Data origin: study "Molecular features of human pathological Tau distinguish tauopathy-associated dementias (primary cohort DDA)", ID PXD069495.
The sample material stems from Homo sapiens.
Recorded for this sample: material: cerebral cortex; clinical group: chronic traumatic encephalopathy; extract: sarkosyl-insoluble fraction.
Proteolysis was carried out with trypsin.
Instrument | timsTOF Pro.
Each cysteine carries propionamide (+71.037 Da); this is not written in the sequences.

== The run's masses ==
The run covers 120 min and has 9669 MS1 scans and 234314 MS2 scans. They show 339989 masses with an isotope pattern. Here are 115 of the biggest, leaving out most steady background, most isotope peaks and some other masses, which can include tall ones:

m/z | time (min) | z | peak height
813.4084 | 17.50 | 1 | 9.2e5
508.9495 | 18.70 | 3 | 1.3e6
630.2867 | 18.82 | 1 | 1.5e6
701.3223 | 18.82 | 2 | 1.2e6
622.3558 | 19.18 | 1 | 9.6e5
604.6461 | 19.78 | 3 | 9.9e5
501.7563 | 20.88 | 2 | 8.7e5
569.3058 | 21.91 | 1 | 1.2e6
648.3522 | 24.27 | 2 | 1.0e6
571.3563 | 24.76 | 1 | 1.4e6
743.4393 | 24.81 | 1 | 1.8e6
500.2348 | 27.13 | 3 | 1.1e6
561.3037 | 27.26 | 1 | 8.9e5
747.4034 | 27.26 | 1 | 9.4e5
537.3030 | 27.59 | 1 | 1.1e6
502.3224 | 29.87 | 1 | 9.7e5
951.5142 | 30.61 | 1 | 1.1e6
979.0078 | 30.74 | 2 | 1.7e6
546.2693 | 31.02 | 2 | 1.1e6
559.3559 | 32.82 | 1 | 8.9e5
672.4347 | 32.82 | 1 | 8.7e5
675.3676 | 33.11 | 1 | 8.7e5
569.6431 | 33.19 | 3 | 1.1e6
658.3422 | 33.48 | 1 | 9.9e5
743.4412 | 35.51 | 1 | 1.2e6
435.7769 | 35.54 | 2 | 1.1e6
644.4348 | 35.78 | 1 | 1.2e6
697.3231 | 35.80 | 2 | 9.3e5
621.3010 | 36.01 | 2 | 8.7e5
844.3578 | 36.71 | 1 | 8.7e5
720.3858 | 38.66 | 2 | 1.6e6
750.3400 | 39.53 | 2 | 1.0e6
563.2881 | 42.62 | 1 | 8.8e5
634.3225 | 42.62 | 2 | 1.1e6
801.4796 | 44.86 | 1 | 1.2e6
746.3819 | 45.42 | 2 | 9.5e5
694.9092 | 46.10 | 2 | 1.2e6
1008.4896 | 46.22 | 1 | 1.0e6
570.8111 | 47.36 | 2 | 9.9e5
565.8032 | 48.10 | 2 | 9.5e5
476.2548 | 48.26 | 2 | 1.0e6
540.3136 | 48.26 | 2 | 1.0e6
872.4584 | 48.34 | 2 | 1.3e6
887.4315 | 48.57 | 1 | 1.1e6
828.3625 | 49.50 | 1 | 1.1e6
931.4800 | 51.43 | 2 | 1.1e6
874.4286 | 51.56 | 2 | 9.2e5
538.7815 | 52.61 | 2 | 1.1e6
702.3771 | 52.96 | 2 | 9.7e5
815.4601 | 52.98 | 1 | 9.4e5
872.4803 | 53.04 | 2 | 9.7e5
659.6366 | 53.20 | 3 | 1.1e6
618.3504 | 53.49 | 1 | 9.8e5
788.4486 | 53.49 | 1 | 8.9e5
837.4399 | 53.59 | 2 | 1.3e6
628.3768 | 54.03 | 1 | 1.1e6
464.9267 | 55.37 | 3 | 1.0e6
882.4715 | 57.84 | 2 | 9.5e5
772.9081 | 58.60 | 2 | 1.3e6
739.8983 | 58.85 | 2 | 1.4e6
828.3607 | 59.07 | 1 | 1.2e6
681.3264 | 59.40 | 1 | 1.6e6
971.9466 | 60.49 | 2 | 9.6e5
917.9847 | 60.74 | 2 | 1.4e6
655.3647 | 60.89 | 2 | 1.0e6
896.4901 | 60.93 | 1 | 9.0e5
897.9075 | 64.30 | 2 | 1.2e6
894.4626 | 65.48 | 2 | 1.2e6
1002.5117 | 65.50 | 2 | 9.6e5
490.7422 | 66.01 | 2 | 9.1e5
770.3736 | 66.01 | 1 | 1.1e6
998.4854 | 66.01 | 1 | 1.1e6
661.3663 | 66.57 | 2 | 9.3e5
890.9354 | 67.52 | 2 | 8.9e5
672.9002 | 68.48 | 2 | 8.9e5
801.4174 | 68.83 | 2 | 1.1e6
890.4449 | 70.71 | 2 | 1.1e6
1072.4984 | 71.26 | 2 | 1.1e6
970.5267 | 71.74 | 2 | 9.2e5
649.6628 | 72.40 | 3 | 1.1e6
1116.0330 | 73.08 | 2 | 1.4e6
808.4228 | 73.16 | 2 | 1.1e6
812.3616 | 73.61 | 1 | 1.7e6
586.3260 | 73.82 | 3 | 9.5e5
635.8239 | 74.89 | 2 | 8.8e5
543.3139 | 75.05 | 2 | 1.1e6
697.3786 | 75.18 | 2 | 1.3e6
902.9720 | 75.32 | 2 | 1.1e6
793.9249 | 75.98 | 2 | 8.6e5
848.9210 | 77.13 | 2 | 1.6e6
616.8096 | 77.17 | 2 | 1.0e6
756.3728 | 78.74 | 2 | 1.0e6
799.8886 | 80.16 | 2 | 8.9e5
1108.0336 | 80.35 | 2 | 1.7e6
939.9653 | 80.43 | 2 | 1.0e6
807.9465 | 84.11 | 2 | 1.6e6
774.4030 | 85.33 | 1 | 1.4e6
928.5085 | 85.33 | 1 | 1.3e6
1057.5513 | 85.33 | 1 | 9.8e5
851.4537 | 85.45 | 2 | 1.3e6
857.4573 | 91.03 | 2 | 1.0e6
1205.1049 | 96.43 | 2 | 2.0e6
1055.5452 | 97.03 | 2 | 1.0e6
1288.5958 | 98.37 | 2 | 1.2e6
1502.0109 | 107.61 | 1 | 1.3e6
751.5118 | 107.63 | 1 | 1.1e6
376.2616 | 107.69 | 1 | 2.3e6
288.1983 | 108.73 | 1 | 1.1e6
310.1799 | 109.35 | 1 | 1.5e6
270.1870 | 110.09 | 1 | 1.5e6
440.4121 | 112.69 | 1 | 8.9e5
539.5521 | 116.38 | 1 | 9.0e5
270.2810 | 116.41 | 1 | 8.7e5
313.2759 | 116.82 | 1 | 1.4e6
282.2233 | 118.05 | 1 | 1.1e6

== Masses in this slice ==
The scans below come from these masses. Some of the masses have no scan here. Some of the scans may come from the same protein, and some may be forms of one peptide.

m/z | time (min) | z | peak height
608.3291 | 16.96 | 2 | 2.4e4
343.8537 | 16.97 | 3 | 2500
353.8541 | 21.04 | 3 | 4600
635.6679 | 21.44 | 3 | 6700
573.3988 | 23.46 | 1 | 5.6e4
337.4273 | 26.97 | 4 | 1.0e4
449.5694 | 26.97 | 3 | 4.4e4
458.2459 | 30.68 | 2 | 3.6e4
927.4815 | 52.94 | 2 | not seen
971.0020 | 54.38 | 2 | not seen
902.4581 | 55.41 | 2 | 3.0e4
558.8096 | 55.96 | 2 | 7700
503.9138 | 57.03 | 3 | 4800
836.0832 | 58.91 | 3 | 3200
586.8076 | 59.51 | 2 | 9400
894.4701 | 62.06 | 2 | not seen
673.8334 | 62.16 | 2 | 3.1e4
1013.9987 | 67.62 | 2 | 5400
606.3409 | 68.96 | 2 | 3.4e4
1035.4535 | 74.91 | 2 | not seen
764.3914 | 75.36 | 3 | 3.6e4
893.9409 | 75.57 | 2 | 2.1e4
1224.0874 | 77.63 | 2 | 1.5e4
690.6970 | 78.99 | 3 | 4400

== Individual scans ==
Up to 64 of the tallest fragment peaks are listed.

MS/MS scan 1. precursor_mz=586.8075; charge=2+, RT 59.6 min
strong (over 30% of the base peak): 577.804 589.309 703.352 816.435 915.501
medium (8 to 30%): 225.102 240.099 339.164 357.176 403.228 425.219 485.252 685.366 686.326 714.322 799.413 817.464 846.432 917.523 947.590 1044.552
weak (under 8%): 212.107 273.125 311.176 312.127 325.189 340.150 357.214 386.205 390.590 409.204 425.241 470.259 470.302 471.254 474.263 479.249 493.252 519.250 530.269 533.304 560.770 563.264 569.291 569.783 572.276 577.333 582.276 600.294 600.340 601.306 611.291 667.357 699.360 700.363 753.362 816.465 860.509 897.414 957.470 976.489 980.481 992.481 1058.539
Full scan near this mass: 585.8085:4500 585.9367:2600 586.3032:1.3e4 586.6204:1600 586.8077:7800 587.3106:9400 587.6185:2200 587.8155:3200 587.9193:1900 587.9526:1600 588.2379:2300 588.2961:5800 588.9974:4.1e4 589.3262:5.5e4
Sequence: QEVINWLDR
Confidence: 99%
Competing matches: none
From: Heat shock-related 70 kDa protein 2 (HSPA2, P54652)
Annotation: b2-H2O at 240.099; b3-H2O at 339.164; b3-NH3 at 340.150; b3 at 357.176; y3-NH3 at 386.205; y3 at 403.228; b4 at 470.259; y4-NH3 at 572.276; prec-H2O^2 at 577.804; y4 at 589.309; y5-NH3 at 686.326; y5 at 703.352; b6-NH3 at 753.362; y6-NH3 at 799.413; y6 at 816.435; y7 at 915.501; b8-H2O at 980.481; y8 at 1044.552

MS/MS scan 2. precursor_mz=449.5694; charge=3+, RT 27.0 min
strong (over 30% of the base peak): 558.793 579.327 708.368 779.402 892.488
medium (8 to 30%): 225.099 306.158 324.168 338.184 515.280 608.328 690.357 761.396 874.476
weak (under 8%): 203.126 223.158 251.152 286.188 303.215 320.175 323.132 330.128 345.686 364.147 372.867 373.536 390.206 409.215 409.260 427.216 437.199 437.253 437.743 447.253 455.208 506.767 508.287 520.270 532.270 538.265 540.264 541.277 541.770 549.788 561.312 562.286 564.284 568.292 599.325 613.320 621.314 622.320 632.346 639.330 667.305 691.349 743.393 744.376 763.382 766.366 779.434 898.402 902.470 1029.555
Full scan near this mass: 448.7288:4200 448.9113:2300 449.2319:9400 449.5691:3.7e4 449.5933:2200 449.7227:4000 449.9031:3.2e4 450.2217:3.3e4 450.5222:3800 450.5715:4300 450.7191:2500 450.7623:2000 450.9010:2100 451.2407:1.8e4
Sequence: MVSHLAEEFKR
Confidence: 99%
Competing matches: none
From: Heat shock-related 70 kDa protein 2 (HSPA2, P54652)
Annotation: HL-CO internal at 223.158; SH internal at 225.099; HL internal at 251.152; y2-NH3 at 286.188; y2 at 303.215; VSH-H2O internal at 306.158; VSH internal at 324.168; AEE internal at 330.128; SHL internal at 338.184; y5-H2O^2 at 345.686; y9^3 at 372.867; y6^2 at 390.206; b4-H2O at 437.199; VSHL internal at 437.253; y7-H2O^2 at 437.743; b4 at 455.208; y8-NH3^2 at 506.767; y8^2 at 515.280; y9-H2O^2 at 549.788; y9^2 at 558.793; y4-H2O at 561.312; b5 at 568.292; y4 at 579.327; y10-H2O^2 at 599.325; y10^2 at 608.328; b6-H2O at 621.314; b6 at 639.330; y5-H2O at 690.357; y5-NH3 at 691.349; y5 at 708.368; y6-H2O at 761.396; y6 at 779.402; y7-H2O at 874.476; y7 at 892.488; y8 at 1029.555

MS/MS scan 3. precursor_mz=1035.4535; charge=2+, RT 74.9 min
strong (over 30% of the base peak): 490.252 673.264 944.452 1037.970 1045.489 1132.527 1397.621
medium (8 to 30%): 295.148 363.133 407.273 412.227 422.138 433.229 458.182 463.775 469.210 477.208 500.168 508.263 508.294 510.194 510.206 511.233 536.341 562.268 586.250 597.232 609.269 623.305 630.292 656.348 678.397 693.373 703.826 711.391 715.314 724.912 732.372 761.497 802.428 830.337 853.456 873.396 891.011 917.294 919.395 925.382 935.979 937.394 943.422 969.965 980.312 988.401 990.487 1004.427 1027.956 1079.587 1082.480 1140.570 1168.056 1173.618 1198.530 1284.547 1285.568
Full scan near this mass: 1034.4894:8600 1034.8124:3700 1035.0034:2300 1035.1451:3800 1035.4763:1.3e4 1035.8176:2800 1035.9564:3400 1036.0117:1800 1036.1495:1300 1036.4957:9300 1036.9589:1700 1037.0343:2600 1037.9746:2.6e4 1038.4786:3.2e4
Sequence: SQM[Oxidation]FYLSDYDNSLDDLK
Confidence: 90%
Competing matches: none
From: Intermembrane lipid transfer protein VPS13A (VPS13A, Q96RL7)
Annotation: b3 at 363.133; y4 at 490.252; b4 at 510.206; b5-CH4SO at 609.269; b5 at 673.264; b7 at 873.396; y15-NH3^2 at 919.395; b8 at 988.401; y9 at 1082.480; y11 at 1284.547; y12 at 1397.621

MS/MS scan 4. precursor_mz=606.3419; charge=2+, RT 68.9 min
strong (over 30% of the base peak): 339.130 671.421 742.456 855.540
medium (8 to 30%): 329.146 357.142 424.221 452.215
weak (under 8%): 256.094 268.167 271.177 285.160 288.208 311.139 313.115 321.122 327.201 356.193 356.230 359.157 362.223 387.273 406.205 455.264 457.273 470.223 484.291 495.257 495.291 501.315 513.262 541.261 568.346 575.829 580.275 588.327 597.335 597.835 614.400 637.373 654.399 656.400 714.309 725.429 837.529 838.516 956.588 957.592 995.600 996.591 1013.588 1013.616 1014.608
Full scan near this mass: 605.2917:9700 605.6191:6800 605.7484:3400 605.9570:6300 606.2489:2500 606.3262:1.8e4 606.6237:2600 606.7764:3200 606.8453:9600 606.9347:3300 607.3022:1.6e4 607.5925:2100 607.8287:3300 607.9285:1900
Sequence: DAGTIT[Dehydrated]GLNVLR
Confidence: 15%
Competing matches: DAGT[Dehydrated]ITGLNVLR 15%; D[Dehydrated]AGTITGLNVLR 10%; another sequence or form 60%
Positional isomers that this scan does not fully resolve.
From: Heat shock-related 70 kDa protein 2 (HSPA2, P54652), if the peptide is right
Annotation, assuming the first: y2-NH3 at 271.177; LNV internal at 327.201; y3 at 387.273; y4-NH3 at 484.291; y4 at 501.315; b6 at 541.261; b7-H2O at 580.275; prec-H2O^2 at 597.335; prec-NH3^2 at 597.835; y5 at 614.400; y6-NH3 at 654.399; y6 at 671.421

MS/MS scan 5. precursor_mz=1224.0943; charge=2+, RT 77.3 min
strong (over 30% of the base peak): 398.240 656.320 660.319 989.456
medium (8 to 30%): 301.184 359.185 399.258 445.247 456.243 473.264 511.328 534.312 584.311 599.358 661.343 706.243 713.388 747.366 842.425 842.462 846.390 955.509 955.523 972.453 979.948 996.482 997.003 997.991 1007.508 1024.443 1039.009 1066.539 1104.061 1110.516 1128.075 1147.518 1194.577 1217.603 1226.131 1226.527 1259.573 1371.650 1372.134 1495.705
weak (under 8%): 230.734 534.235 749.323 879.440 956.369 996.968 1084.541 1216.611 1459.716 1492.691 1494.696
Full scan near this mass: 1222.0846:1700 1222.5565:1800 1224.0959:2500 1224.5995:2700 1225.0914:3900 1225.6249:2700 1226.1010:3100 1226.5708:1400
Sequence: NELVQYNQSSLSEIEDSLPPGK
Confidence: 99%
Competing matches: none
From: Intermembrane lipid transfer protein VPS13A (VPS13A, Q96RL7)
Annotation: y3 at 301.184; y4 at 398.240; b4 at 456.243; y5 at 511.328; b5 at 584.311; y7 at 713.388; b6 at 747.366; y8 at 842.425; y9 at 955.509; b8-NH3 at 972.453; b8 at 989.456; y18^2 at 996.482; y10-H2O at 1066.539; y10 at 1084.541; b11-NH3 at 1259.573; b13 at 1492.691

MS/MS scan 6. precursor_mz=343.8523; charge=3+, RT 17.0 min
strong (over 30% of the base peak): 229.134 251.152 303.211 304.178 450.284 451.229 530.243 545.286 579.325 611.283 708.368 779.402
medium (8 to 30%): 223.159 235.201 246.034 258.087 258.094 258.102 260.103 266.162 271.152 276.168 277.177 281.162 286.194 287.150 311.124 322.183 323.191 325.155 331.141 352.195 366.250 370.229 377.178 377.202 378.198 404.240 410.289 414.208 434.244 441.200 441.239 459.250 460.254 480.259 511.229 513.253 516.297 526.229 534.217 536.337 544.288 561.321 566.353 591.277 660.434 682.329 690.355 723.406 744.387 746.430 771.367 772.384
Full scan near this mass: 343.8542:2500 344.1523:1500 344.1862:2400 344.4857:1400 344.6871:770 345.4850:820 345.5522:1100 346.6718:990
Against scan 2, this peptide measures about 317.15 Da lighter. The peaks in common include scan 2's y2, y4, y5 and y6. Shifted by that mass: that scan's b6 to 322.183 (b3 here).
Sequence: HLAEEFKR
Confidence: 98%
Competing matches: none
From: Heat shock-related 70 kDa protein 2 (HSPA2, P54652)
Annotation: a2 at 223.159; b2 at 251.152; y4-H2O^2 at 281.162; y2 at 303.211; b3-H2O at 304.178; b3 at 322.183; y3 at 450.284; b4 at 451.229; y4-H2O at 561.321; y4 at 579.325; y5-H2O at 690.355; y5 at 708.368; y6 at 779.402

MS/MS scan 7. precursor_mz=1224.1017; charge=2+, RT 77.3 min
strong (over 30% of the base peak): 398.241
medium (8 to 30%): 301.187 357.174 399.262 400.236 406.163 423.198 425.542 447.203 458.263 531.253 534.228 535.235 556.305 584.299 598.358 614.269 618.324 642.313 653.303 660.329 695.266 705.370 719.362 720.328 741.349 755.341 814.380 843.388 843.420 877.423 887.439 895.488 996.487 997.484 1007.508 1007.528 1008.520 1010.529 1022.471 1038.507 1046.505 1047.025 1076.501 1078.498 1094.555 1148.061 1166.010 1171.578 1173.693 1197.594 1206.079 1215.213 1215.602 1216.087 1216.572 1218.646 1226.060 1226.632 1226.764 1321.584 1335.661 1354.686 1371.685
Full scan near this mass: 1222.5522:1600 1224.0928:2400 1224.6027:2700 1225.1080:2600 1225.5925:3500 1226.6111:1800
Same precursor as scan 5 and at about the same time. The peaks in common include scan 5's b5, y3, y4 and y18^2.
Sequence: NELVQYNQSSLSEIEDSLPPGK
Confidence: 90%
Competing matches: none
From: Intermembrane lipid transfer protein VPS13A (VPS13A, Q96RL7)
Annotation: y3 at 301.187; b3 at 357.174; y4 at 398.241; QYNQ internal at 534.228; a5 at 556.305; b5 at 584.299; y6 at 598.358; b7-H2O at 843.388; y18^2 at 996.487; b9 at 1076.501; y11 at 1171.578; prec-NH3^2 at 1215.602; y13-NH3 at 1354.686; y13 at 1371.685

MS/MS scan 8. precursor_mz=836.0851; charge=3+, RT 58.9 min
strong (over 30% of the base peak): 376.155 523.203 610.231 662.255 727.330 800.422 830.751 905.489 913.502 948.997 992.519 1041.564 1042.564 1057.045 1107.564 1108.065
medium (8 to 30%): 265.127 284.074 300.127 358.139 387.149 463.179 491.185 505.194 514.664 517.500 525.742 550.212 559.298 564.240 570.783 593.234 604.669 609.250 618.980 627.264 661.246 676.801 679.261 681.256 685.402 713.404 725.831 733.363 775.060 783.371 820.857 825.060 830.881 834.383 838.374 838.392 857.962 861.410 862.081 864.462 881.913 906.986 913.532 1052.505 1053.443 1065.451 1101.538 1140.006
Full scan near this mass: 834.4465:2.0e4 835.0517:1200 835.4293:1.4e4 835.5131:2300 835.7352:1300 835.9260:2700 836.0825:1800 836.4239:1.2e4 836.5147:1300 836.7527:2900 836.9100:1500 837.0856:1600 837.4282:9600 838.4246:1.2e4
Sequence: EYTESSPSEDKVIQLDTNVPVR
Confidence: 99%
Competing matches: none
From: Intermembrane lipid transfer protein VPS13A (VPS13A, Q96RL7)
Annotation: b3-H2O at 376.155; b4-H2O at 505.194; b4 at 523.203; b5 at 610.231; b11^2 at 627.264; b12^2 at 676.801; b6-H2O at 679.261; y6 at 685.402; y7 at 800.422; y16^2 at 905.489; y8 at 913.502; y17^2 at 948.997; y18^2 at 992.519; y9 at 1041.564; y9 iso1 at 1042.564; y19^2 at 1057.045; y20^2 at 1107.564; y20^2 iso1 at 1108.065

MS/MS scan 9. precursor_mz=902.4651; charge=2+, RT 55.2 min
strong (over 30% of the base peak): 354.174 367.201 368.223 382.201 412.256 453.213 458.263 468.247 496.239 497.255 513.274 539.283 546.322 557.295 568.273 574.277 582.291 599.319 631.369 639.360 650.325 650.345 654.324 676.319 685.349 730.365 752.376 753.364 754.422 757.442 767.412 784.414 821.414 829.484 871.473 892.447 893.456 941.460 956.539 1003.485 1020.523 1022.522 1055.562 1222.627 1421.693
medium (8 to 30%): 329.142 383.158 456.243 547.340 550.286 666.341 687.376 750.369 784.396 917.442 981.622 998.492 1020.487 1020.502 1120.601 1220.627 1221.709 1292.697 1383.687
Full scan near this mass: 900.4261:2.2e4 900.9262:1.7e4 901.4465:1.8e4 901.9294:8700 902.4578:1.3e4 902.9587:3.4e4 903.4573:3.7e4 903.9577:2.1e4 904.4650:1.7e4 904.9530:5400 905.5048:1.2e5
Sequence: QALAEATVQAAGM[Oxidation]AATGVK
Confidence: 90%
Competing matches: none
From: Intermembrane lipid transfer protein VPS13A (VPS13A, Q96RL7)
Annotation: b4-NH3 at 367.201; y5-NH3 at 458.263; b5-NH3 at 496.239; y6 at 546.322; y7-NH3 at 676.319; b7 at 685.349; y8 at 750.369; b8 at 784.414; y9 at 821.414; y10 at 892.447; prec-H2O^2 at 893.456; y11-NH3 at 1003.485; y11 at 1020.523; y13 at 1220.627

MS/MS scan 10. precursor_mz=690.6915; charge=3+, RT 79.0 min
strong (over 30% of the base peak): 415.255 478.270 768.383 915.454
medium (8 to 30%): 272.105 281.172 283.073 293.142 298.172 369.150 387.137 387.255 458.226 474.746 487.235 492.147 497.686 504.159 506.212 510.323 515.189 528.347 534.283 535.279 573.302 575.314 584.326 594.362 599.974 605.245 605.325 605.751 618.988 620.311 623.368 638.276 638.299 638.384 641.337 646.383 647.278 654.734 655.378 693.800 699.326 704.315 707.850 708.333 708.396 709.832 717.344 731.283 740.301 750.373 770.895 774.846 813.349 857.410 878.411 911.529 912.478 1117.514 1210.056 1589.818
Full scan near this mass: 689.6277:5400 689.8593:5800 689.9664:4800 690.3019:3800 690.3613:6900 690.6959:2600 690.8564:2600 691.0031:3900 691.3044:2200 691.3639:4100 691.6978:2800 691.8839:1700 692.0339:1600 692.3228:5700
Sequence: ITTVLQPCDLFYQTTQK
Confidence: 90%
Competing matches: none
From: Intermembrane lipid transfer protein VPS13A (VPS13A, Q96RL7)
Annotation: b3-H2O at 298.172; b4 at 415.255; y7^2 at 458.226; b5-H2O at 510.323; QPCD internal at 515.189; b5 at 528.347; y5 at 605.325; b6-H2O at 638.384; y11-NH3^2 at 699.326; y11^2 at 707.850; y6-H2O at 750.373; y6 at 768.383; y7 at 915.454

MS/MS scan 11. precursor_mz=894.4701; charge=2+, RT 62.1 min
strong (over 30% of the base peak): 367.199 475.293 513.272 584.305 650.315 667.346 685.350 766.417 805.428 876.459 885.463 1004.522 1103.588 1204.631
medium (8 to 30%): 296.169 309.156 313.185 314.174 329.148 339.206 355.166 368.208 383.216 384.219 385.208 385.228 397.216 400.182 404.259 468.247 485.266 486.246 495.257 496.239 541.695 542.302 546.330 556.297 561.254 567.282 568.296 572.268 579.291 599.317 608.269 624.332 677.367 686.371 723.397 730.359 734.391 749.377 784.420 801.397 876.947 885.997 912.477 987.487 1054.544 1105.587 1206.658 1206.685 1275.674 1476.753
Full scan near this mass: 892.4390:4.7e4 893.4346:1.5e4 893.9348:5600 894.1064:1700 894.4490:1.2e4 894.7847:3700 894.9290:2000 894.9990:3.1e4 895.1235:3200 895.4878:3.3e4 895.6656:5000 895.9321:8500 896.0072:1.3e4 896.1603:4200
Against scan 9, the neutral mass is about 15.99 Da lighter. The peaks in common include that scan's b7, b8 and y6. Shifted by that mass: that scan's y8 to 734.391, y9 to 805.428, y10 to 876.459, y11 to 1004.522, y13 to 1204.631.
Sequence: QALAEATVQAAGMAATGVK
Confidence: 99%
Competing matches: none
From: Intermembrane lipid transfer protein VPS13A (VPS13A, Q96RL7)
Annotation: b3 at 313.185; LAE internal at 314.174; b4-NH3 at 367.199; b4 at 384.219; ALAE internal at 385.208; y5 at 475.293; b5-H2O at 495.257; b5-NH3 at 496.239; b5 at 513.272; y6 at 546.330; b6-NH3 at 567.282; b6 at 584.305; b7-H2O at 667.346; y7 at 677.367; b7 at 685.350; y8 at 734.391; b8-H2O at 766.417; b8 at 784.420; y9 at 805.428; y10 at 876.459; prec-H2O^2 at 885.463; b9 at 912.477; y11-NH3 at 987.487; y11 at 1004.522; b11 at 1054.544; y12 at 1103.588; y13 at 1204.631; y14 at 1275.674

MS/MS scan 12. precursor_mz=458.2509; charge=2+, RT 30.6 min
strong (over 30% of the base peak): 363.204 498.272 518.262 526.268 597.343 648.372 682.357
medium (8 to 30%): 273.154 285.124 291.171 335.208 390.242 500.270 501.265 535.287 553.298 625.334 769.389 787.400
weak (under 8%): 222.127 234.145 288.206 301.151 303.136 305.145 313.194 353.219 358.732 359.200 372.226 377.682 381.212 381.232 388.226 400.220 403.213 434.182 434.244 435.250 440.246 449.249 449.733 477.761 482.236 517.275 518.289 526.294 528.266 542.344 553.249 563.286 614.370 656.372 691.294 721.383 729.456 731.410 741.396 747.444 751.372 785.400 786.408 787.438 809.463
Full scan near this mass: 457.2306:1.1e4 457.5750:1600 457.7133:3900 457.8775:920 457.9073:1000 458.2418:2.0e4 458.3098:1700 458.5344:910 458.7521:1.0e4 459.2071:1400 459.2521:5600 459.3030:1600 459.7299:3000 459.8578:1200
Sequence: EWLPVGSK
Confidence: 70%
Competing matches: another sequence or form 30%
From: Neurite extension and migration factor (NEXMIF, Q5QGS0), if the peptide is right
Annotation: y2 at 234.145; y3-H2O at 273.154; y3 at 291.171; y4-H2O at 372.226; prec-H2O^2 at 449.249; a4 at 498.272; b4 at 526.268; a5 at 597.343; b5 at 625.334; b6 at 682.357; a7 at 741.396; b7 at 769.389

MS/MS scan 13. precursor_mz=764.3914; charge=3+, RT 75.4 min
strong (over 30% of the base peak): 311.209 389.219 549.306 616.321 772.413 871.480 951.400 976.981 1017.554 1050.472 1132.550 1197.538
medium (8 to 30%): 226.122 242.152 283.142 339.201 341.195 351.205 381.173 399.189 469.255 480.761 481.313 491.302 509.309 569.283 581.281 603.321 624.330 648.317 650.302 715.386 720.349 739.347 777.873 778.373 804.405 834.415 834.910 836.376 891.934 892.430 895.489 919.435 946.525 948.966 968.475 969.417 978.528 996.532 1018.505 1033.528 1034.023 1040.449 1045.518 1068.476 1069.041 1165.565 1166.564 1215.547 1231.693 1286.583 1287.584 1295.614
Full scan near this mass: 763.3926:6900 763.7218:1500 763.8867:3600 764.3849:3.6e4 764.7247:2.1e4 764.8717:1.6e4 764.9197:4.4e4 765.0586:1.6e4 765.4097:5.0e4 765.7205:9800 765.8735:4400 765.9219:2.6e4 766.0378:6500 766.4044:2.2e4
Sequence: GPAIGIDLGTTYSCVGVFQHGK
Confidence: 99%
Competing matches: none
From: Heat shock-related 70 kDa protein 2 (HSPA2, P54652)
Annotation: b3 at 226.122; AIG internal at 242.152; a4 at 311.209; b4 at 339.201; y3 at 341.195; y4 at 469.255; a6 at 481.313; b6-H2O at 491.302; b6 at 509.309; y5 at 616.321; b7 at 624.330; y11^2 at 648.317; y6 at 715.386; y7 at 772.413; y14^2 at 777.873; y14^2 iso1 at 778.373; y15^2 at 834.415; y8 at 871.480; y16^2 at 891.934; y16^2 iso1 at 892.430; b10 at 895.489; y18-NH3^2 at 968.475; y18^2 at 976.981; b11-H2O at 978.528; b11 at 996.532; y19^2 at 1033.528; y19^2 iso1 at 1034.023; y9 at 1045.518; y20^2 at 1069.041; y10 at 1132.550; y11 at 1295.614

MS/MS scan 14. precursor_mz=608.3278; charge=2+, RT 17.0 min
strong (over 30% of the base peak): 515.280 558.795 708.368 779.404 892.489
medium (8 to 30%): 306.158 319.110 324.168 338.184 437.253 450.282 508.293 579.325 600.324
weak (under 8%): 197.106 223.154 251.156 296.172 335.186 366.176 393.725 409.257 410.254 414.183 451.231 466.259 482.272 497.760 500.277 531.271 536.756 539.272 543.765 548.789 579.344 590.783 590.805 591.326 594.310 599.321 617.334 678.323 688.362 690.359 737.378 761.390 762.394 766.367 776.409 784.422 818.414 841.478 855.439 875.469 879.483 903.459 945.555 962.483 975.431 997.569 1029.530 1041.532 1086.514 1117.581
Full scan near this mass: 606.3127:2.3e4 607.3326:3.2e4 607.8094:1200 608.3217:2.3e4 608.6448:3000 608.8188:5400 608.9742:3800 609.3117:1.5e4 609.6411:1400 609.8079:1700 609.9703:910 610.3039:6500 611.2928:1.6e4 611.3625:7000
Relative to scan 2, this peptide measures about 131.05 Da lighter. The peaks in common include that scan's y4, y5, y6, y7, y8^2 and y9^2. Shifted by that mass: scan 2's b4 to 324.168 (b3 here), b5 to 437.253 (b4 here), b6 to 508.293 (b5 here).
Sequence: VSHLAEEFKR
Confidence: 99%
Competing matches: none
From: Heat shock-related 70 kDa protein 2 (HSPA2, P54652)
Annotation: a3 at 296.172; b3-H2O at 306.158; b3 at 324.168; SHL internal at 338.184; a4 at 409.257; b4 at 437.253; y3 at 450.282; HLAE internal at 451.231; b5 at 508.293; y8^2 at 515.280; y9^2 at 558.795; y4 at 579.325; prec-H2O^2 at 599.321; y5-H2O at 690.359; y5 at 708.368; y6-H2O at 761.390; b7 at 766.367; y6 at 779.404; y7-NH3 at 875.469; y7 at 892.489; y8 at 1029.530; b9 at 1041.532

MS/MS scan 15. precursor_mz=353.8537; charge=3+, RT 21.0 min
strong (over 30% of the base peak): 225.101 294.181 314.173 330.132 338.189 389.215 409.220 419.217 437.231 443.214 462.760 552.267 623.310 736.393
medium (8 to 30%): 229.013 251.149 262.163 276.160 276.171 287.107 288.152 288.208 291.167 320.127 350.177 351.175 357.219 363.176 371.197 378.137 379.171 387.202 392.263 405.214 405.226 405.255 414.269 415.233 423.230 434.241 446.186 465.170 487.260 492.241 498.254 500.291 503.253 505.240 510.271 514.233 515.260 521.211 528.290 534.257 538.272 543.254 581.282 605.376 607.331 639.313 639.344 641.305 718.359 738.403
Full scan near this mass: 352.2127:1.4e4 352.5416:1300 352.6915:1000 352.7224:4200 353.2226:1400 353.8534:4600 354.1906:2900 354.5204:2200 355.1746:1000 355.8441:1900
Compared with scan 14, the neutral mass is about 156.10 Da lighter. Moved by the same mass: that scan's y3 to 294.181 (y2 here), y4 to 423.230 (y3 here), y5 to 552.267 (y4 here), y6 to 623.310 (y5 here), y7 to 736.393 (y6 here).
Sequence: VSHLAEEFK
Confidence: 99%
Competing matches: none
From: Heat shock-related 70 kDa protein 2 (HSPA2, P54652)
Annotation: y2-H2O at 276.171; y2 at 294.181; LAE internal at 314.173; AEE internal at 330.132; y3-H2O at 405.214; SHLA internal at 409.220; y3 at 423.230; y7^2 at 437.231; LAEE internal at 443.214; y4-H2O at 534.257; y4 at 552.267; y5 at 623.310; y6 at 736.393

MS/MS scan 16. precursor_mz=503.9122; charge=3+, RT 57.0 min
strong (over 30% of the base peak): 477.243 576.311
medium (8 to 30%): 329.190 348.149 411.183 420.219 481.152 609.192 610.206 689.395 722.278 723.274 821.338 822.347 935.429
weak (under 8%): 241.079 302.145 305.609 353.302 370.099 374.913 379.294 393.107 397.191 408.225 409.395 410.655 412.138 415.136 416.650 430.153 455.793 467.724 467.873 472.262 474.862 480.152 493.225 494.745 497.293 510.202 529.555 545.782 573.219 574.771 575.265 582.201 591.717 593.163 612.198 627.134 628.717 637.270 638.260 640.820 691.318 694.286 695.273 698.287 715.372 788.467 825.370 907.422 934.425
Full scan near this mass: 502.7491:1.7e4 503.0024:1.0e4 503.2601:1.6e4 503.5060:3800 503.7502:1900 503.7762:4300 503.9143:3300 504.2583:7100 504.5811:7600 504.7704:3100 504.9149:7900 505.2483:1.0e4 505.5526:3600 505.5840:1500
Sequence: GQIQEIVLVGGSTR with an iron(III) ion in place of three protons (+52.911 Da); the site is not settled
Confidence: 40%
Competing matches: another sequence or form 60%
From: Heat shock-related 70 kDa protein 2 (HSPA2, P54652), if the peptide is right
Annotation: y4 at 420.219; y5 at 477.243; y6 at 576.311; b5 at 609.192; y7 at 689.395; b6 at 722.278; y8 at 788.467; b7 at 821.338; b8 at 934.425

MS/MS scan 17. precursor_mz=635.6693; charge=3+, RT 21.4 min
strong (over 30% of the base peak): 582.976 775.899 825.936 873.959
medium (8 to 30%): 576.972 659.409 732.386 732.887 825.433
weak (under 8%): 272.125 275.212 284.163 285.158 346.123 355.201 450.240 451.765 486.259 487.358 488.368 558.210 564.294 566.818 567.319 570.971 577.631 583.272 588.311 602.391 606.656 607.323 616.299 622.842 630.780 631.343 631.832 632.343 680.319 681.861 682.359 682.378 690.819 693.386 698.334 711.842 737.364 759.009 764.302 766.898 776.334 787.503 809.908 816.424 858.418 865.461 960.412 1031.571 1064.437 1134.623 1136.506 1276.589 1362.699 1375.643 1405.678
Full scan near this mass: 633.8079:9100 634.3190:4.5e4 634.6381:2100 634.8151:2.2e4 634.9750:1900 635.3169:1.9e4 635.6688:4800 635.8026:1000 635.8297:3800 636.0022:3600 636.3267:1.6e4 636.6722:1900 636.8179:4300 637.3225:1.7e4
Sequence: SAPVSTTETEDKGDVIKK
Confidence: 99%
Competing matches: none
From: Intermembrane lipid transfer protein VPS13A (VPS13A, Q96RL7)
Annotation: GDV internal at 272.125; y2 at 275.212; PVS internal at 284.163; TED internal at 346.123; b4 at 355.201; y8^2 at 451.765; PVSTT internal at 486.259; y4 at 487.358; y10^2 at 566.818; y10^2 iso1 at 567.319; y16^3 at 582.976; y5 at 602.391; y17^3 at 606.656; y11^2 at 631.343; y6 at 659.409; y12^2 at 681.861; y12^2 iso1 at 682.359; y13^2 at 732.386; y13^2 iso1 at 732.887; y14-H2O^2 at 766.898; y14^2 at 775.899; y7 at 787.503; y15-H2O^2 at 816.424; y15^2 at 825.433; y15^2 iso1 at 825.936; y16-NH3^2 at 865.461; y16^2 at 873.959; y9 at 1031.571; y12 at 1362.699

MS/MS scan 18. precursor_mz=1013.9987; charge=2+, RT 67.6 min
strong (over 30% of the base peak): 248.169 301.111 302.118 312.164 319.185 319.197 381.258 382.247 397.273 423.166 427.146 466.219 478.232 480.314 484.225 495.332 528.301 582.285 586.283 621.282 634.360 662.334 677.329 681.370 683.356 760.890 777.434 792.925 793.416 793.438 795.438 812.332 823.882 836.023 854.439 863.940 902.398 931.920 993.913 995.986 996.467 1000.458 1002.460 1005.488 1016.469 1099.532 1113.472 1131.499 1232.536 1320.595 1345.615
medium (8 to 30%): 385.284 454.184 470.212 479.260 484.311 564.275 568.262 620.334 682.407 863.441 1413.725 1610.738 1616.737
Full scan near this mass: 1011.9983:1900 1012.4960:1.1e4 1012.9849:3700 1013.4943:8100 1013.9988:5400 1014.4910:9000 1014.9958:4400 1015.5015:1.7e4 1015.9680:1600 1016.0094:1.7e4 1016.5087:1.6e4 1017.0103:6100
Sequence: no reliable match

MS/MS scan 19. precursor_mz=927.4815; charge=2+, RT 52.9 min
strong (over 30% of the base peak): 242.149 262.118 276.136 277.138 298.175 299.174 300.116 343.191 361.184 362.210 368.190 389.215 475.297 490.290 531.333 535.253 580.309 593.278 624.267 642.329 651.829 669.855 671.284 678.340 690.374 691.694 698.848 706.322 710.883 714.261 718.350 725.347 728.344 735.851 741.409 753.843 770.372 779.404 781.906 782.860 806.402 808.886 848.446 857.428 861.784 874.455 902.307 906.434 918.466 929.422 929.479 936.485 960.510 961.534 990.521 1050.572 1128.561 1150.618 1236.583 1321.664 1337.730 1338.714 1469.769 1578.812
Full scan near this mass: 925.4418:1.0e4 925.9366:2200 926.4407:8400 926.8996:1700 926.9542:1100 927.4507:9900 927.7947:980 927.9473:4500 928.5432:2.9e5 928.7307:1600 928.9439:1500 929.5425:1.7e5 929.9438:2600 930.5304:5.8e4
Sequence: FQIQTSTSLGTSQISQK
Confidence: 65%
Competing matches: another sequence or form 35%
From: Intermembrane lipid transfer protein VPS13A (VPS13A, Q96RL7), if the peptide is right
Annotation: b2 at 276.136; y3 at 362.210; b3 at 389.215; y6 at 690.374; b7 at 806.402; y8 at 848.446; prec-H2O^2 at 918.466; y9 at 961.534; y15 at 1578.812

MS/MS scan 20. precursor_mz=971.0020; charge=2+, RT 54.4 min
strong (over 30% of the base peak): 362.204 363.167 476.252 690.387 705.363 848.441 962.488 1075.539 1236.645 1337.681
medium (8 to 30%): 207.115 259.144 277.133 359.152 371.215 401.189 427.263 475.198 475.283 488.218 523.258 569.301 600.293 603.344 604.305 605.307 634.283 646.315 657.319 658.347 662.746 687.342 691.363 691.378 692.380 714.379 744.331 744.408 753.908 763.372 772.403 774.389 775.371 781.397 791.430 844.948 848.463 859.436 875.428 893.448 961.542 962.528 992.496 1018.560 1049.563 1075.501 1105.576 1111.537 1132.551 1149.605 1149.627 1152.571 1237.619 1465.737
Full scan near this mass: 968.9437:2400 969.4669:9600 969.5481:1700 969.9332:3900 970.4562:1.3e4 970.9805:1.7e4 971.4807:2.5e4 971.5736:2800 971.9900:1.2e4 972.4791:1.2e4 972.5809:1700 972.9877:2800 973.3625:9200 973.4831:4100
Sequence: SFQIQTSTSLGTSQISQK
Confidence: 99%
Competing matches: none
From: Intermembrane lipid transfer protein VPS13A (VPS13A, Q96RL7)
Annotation: a2 at 207.115; y3 at 362.204; b3 at 363.167; y4 at 475.283; b4 at 476.252; y5 at 603.344; b5 at 604.305; b6-H2O at 687.342; y6 at 690.387; b6 at 705.363; b7-H2O at 774.389; b7-NH3 at 775.371; y15-NH3^2 at 781.397; y7 at 791.430; y16-H2O^2 at 844.948; y8 at 848.441; b8-H2O at 875.428; b8 at 893.448; y9 at 961.542; prec-NH3^2 at 962.488; b10-H2O at 1075.539; b11-H2O at 1132.551; y11 at 1149.605; y12 at 1236.645; y13 at 1337.681; y14 at 1465.737

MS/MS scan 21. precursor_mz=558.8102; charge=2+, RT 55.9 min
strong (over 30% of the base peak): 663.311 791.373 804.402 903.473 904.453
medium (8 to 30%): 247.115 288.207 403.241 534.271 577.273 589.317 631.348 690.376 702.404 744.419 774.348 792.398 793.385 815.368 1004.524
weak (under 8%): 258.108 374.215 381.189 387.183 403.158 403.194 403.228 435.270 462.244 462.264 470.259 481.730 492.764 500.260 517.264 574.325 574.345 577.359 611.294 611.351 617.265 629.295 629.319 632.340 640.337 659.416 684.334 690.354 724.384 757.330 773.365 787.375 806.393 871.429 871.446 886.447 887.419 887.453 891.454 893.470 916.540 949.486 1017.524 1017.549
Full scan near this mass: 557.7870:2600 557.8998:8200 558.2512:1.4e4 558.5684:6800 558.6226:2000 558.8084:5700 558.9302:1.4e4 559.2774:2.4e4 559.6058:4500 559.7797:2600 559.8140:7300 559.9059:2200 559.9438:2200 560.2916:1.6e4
Sequence: VLIQEMDLR
Confidence: 99%
Competing matches: none
From: Intermembrane lipid transfer protein VPS13A (VPS13A, Q96RL7)
Annotation: QE internal at 258.108; y2 at 288.207; y6-H2O^2 at 387.183; y3 at 403.228; y8-H2O^2 at 500.260; y4 at 534.271; y5 at 663.311; y6-H2O at 773.365; y6-NH3 at 774.348; y6 at 791.373; y7-H2O at 886.447; y7-NH3 at 887.419; y7-H2O iso1 at 887.453; y7 at 904.453; y8 at 1017.549

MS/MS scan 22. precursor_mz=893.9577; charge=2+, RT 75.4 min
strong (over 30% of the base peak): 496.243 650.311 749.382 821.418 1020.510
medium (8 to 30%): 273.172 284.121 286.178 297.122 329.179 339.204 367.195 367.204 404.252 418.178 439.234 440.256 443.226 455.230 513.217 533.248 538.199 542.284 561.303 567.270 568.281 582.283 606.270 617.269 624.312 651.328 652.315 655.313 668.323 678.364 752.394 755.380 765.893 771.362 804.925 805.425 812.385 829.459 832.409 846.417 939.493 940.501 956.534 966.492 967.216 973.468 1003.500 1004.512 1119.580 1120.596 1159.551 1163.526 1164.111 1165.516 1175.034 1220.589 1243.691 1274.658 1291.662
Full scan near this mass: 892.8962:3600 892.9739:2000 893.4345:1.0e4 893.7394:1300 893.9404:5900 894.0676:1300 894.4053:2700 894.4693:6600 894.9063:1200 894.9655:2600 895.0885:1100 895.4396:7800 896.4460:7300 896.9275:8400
Relative to scan 9, the neutral mass is about 17.01 Da lighter. The peaks in common include scan 9's y9 and y11. Shifted by that mass: that scan's b7 to 668.323.
Sequence: [Gln->pyro-Glu]-QALAEATVQAAGM[Oxidation]AATGVK
Confidence: 90%
Competing matches: none
From: Intermembrane lipid transfer protein VPS13A (VPS13A, Q96RL7)
Annotation: y3-NH3 at 286.178; TVQ internal at 329.179; a4 at 339.204; b4 at 367.195; y4 at 404.252; b5 at 496.243; b6 at 567.270; b7-H2O at 650.311; b7 at 668.323; b8-H2O at 749.382; y9 at 821.418; b10 at 966.492; y11-NH3 at 1003.500; y11-NH3 iso1 at 1004.512; y11 at 1020.510; y12 at 1119.580; y14-NH3 at 1274.658; y14 at 1291.662

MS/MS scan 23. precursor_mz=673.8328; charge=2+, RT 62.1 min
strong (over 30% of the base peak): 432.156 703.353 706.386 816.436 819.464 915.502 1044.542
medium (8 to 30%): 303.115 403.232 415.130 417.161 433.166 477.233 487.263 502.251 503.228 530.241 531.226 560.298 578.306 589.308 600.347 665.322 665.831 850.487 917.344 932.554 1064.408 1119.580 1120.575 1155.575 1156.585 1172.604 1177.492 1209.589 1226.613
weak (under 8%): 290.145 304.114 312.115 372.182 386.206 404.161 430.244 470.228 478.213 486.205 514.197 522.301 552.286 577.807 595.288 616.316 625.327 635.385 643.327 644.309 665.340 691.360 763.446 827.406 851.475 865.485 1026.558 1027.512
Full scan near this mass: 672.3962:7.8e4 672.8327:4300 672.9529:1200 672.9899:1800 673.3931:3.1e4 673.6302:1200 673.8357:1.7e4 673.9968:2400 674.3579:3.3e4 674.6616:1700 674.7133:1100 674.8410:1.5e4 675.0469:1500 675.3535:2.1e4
Relative to scan 1, this peptide measures about 174.05 Da heavier. Shared peaks include scan 1's y3, y4, y5, y6, y7 and y8. Moved by the same mass: scan 1's b3 to 531.226 (b4 here), b4 to 644.309 (b5 here).
Sequence: CQEVINWLDR
Confidence: 99%
Competing matches: none
From: Heat shock-related 70 kDa protein 2 (HSPA2, P54652)
Annotation: y2 at 290.145; b2 at 303.115; y3-NH3 at 386.206; y3 at 403.232; a3 at 404.161; b3-NH3 at 415.130; b3 at 432.156; a4 at 503.228; b4-NH3 at 514.197; b4 at 531.226; y9-H2O^2 at 577.807; y4 at 589.308; a5 at 616.316; b5 at 644.309; prec-NH3^2 at 665.322; y5 at 703.353; y6 at 816.436; y7 at 915.502; y8-NH3 at 1027.512; y8 at 1044.542; y9-NH3 at 1155.575; y9-NH3 iso1 at 1156.585; y9 at 1172.604

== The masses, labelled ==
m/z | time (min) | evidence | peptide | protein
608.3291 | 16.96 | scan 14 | VSHLAEEFKR | HSPA2
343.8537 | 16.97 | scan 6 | HLAEEFKR | HSPA2
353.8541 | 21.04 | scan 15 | VSHLAEEFK | HSPA2
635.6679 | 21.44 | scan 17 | SAPVSTTETEDKGDVIKK | VPS13A
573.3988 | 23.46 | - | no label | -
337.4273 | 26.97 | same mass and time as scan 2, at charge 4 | MVSHLAEEFKR | HSPA2
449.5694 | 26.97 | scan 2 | MVSHLAEEFKR | HSPA2
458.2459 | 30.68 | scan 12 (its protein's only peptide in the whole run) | EWLPVGSK (uncertain) | NEXMIF, if the peptide is right (rests on one peptide)
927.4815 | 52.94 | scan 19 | FQIQTSTSLGTSQISQK (uncertain) | VPS13A, if the peptide is right
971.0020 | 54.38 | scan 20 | SFQIQTSTSLGTSQISQK | VPS13A
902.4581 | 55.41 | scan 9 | QALAEATVQAAGM[Oxidation]AATGVK | VPS13A
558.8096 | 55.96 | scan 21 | VLIQEMDLR | VPS13A
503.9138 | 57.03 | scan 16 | GQIQEIVLVGGSTR, carrying an iron(III) ion in place of three protons (+52.911 Da) at an undetermined site (only a guess) | HSPA2, if the peptide is right
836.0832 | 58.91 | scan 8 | EYTESSPSEDKVIQLDTNVPVR | VPS13A
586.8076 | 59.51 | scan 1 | QEVINWLDR | HSPA2
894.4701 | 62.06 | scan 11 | QALAEATVQAAGMAATGVK | VPS13A
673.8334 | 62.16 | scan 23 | CQEVINWLDR | HSPA2
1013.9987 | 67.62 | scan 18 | no label | -
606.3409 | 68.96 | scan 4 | DAGTIT[Dehydrated]GLNVLR (only a guess) | HSPA2, if the peptide is right
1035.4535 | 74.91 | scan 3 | SQM[Oxidation]FYLSDYDNSLDDLK | VPS13A
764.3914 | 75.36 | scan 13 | GPAIGIDLGTTYSCVGVFQHGK | HSPA2
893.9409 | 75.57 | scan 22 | [Gln->pyro-Glu]-QALAEATVQAAGM[Oxidation]AATGVK | VPS13A
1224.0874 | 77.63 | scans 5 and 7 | NELVQYNQSSLSEIEDSLPPGK | VPS13A
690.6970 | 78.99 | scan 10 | ITTVLQPCDLFYQTTQK | VPS13A

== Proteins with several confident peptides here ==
- Scans 1, 2, 6, 13, 14, 15 and 23: 7 peptides of Heat shock-related 70 kDa protein 2 (HSPA2, P54652). These scans cover residues 5-26, 240-250 and 577-586 of its 639 residues. Scans 4 and 16 may belong here too.
- Scans 3, 5, 7, 8, 9, 10, 11, 17, 20, 21 and 22: 8 peptides of Intermembrane lipid transfer protein VPS13A (VPS13A, Q96RL7). These scans cover residues 220-236, 807-824, 1021-1038, 1180-1198, 1619-1635, 2422-2443, 2583-2604 and 2706-2714 of its 3174 residues. Scan 19 may belong here too.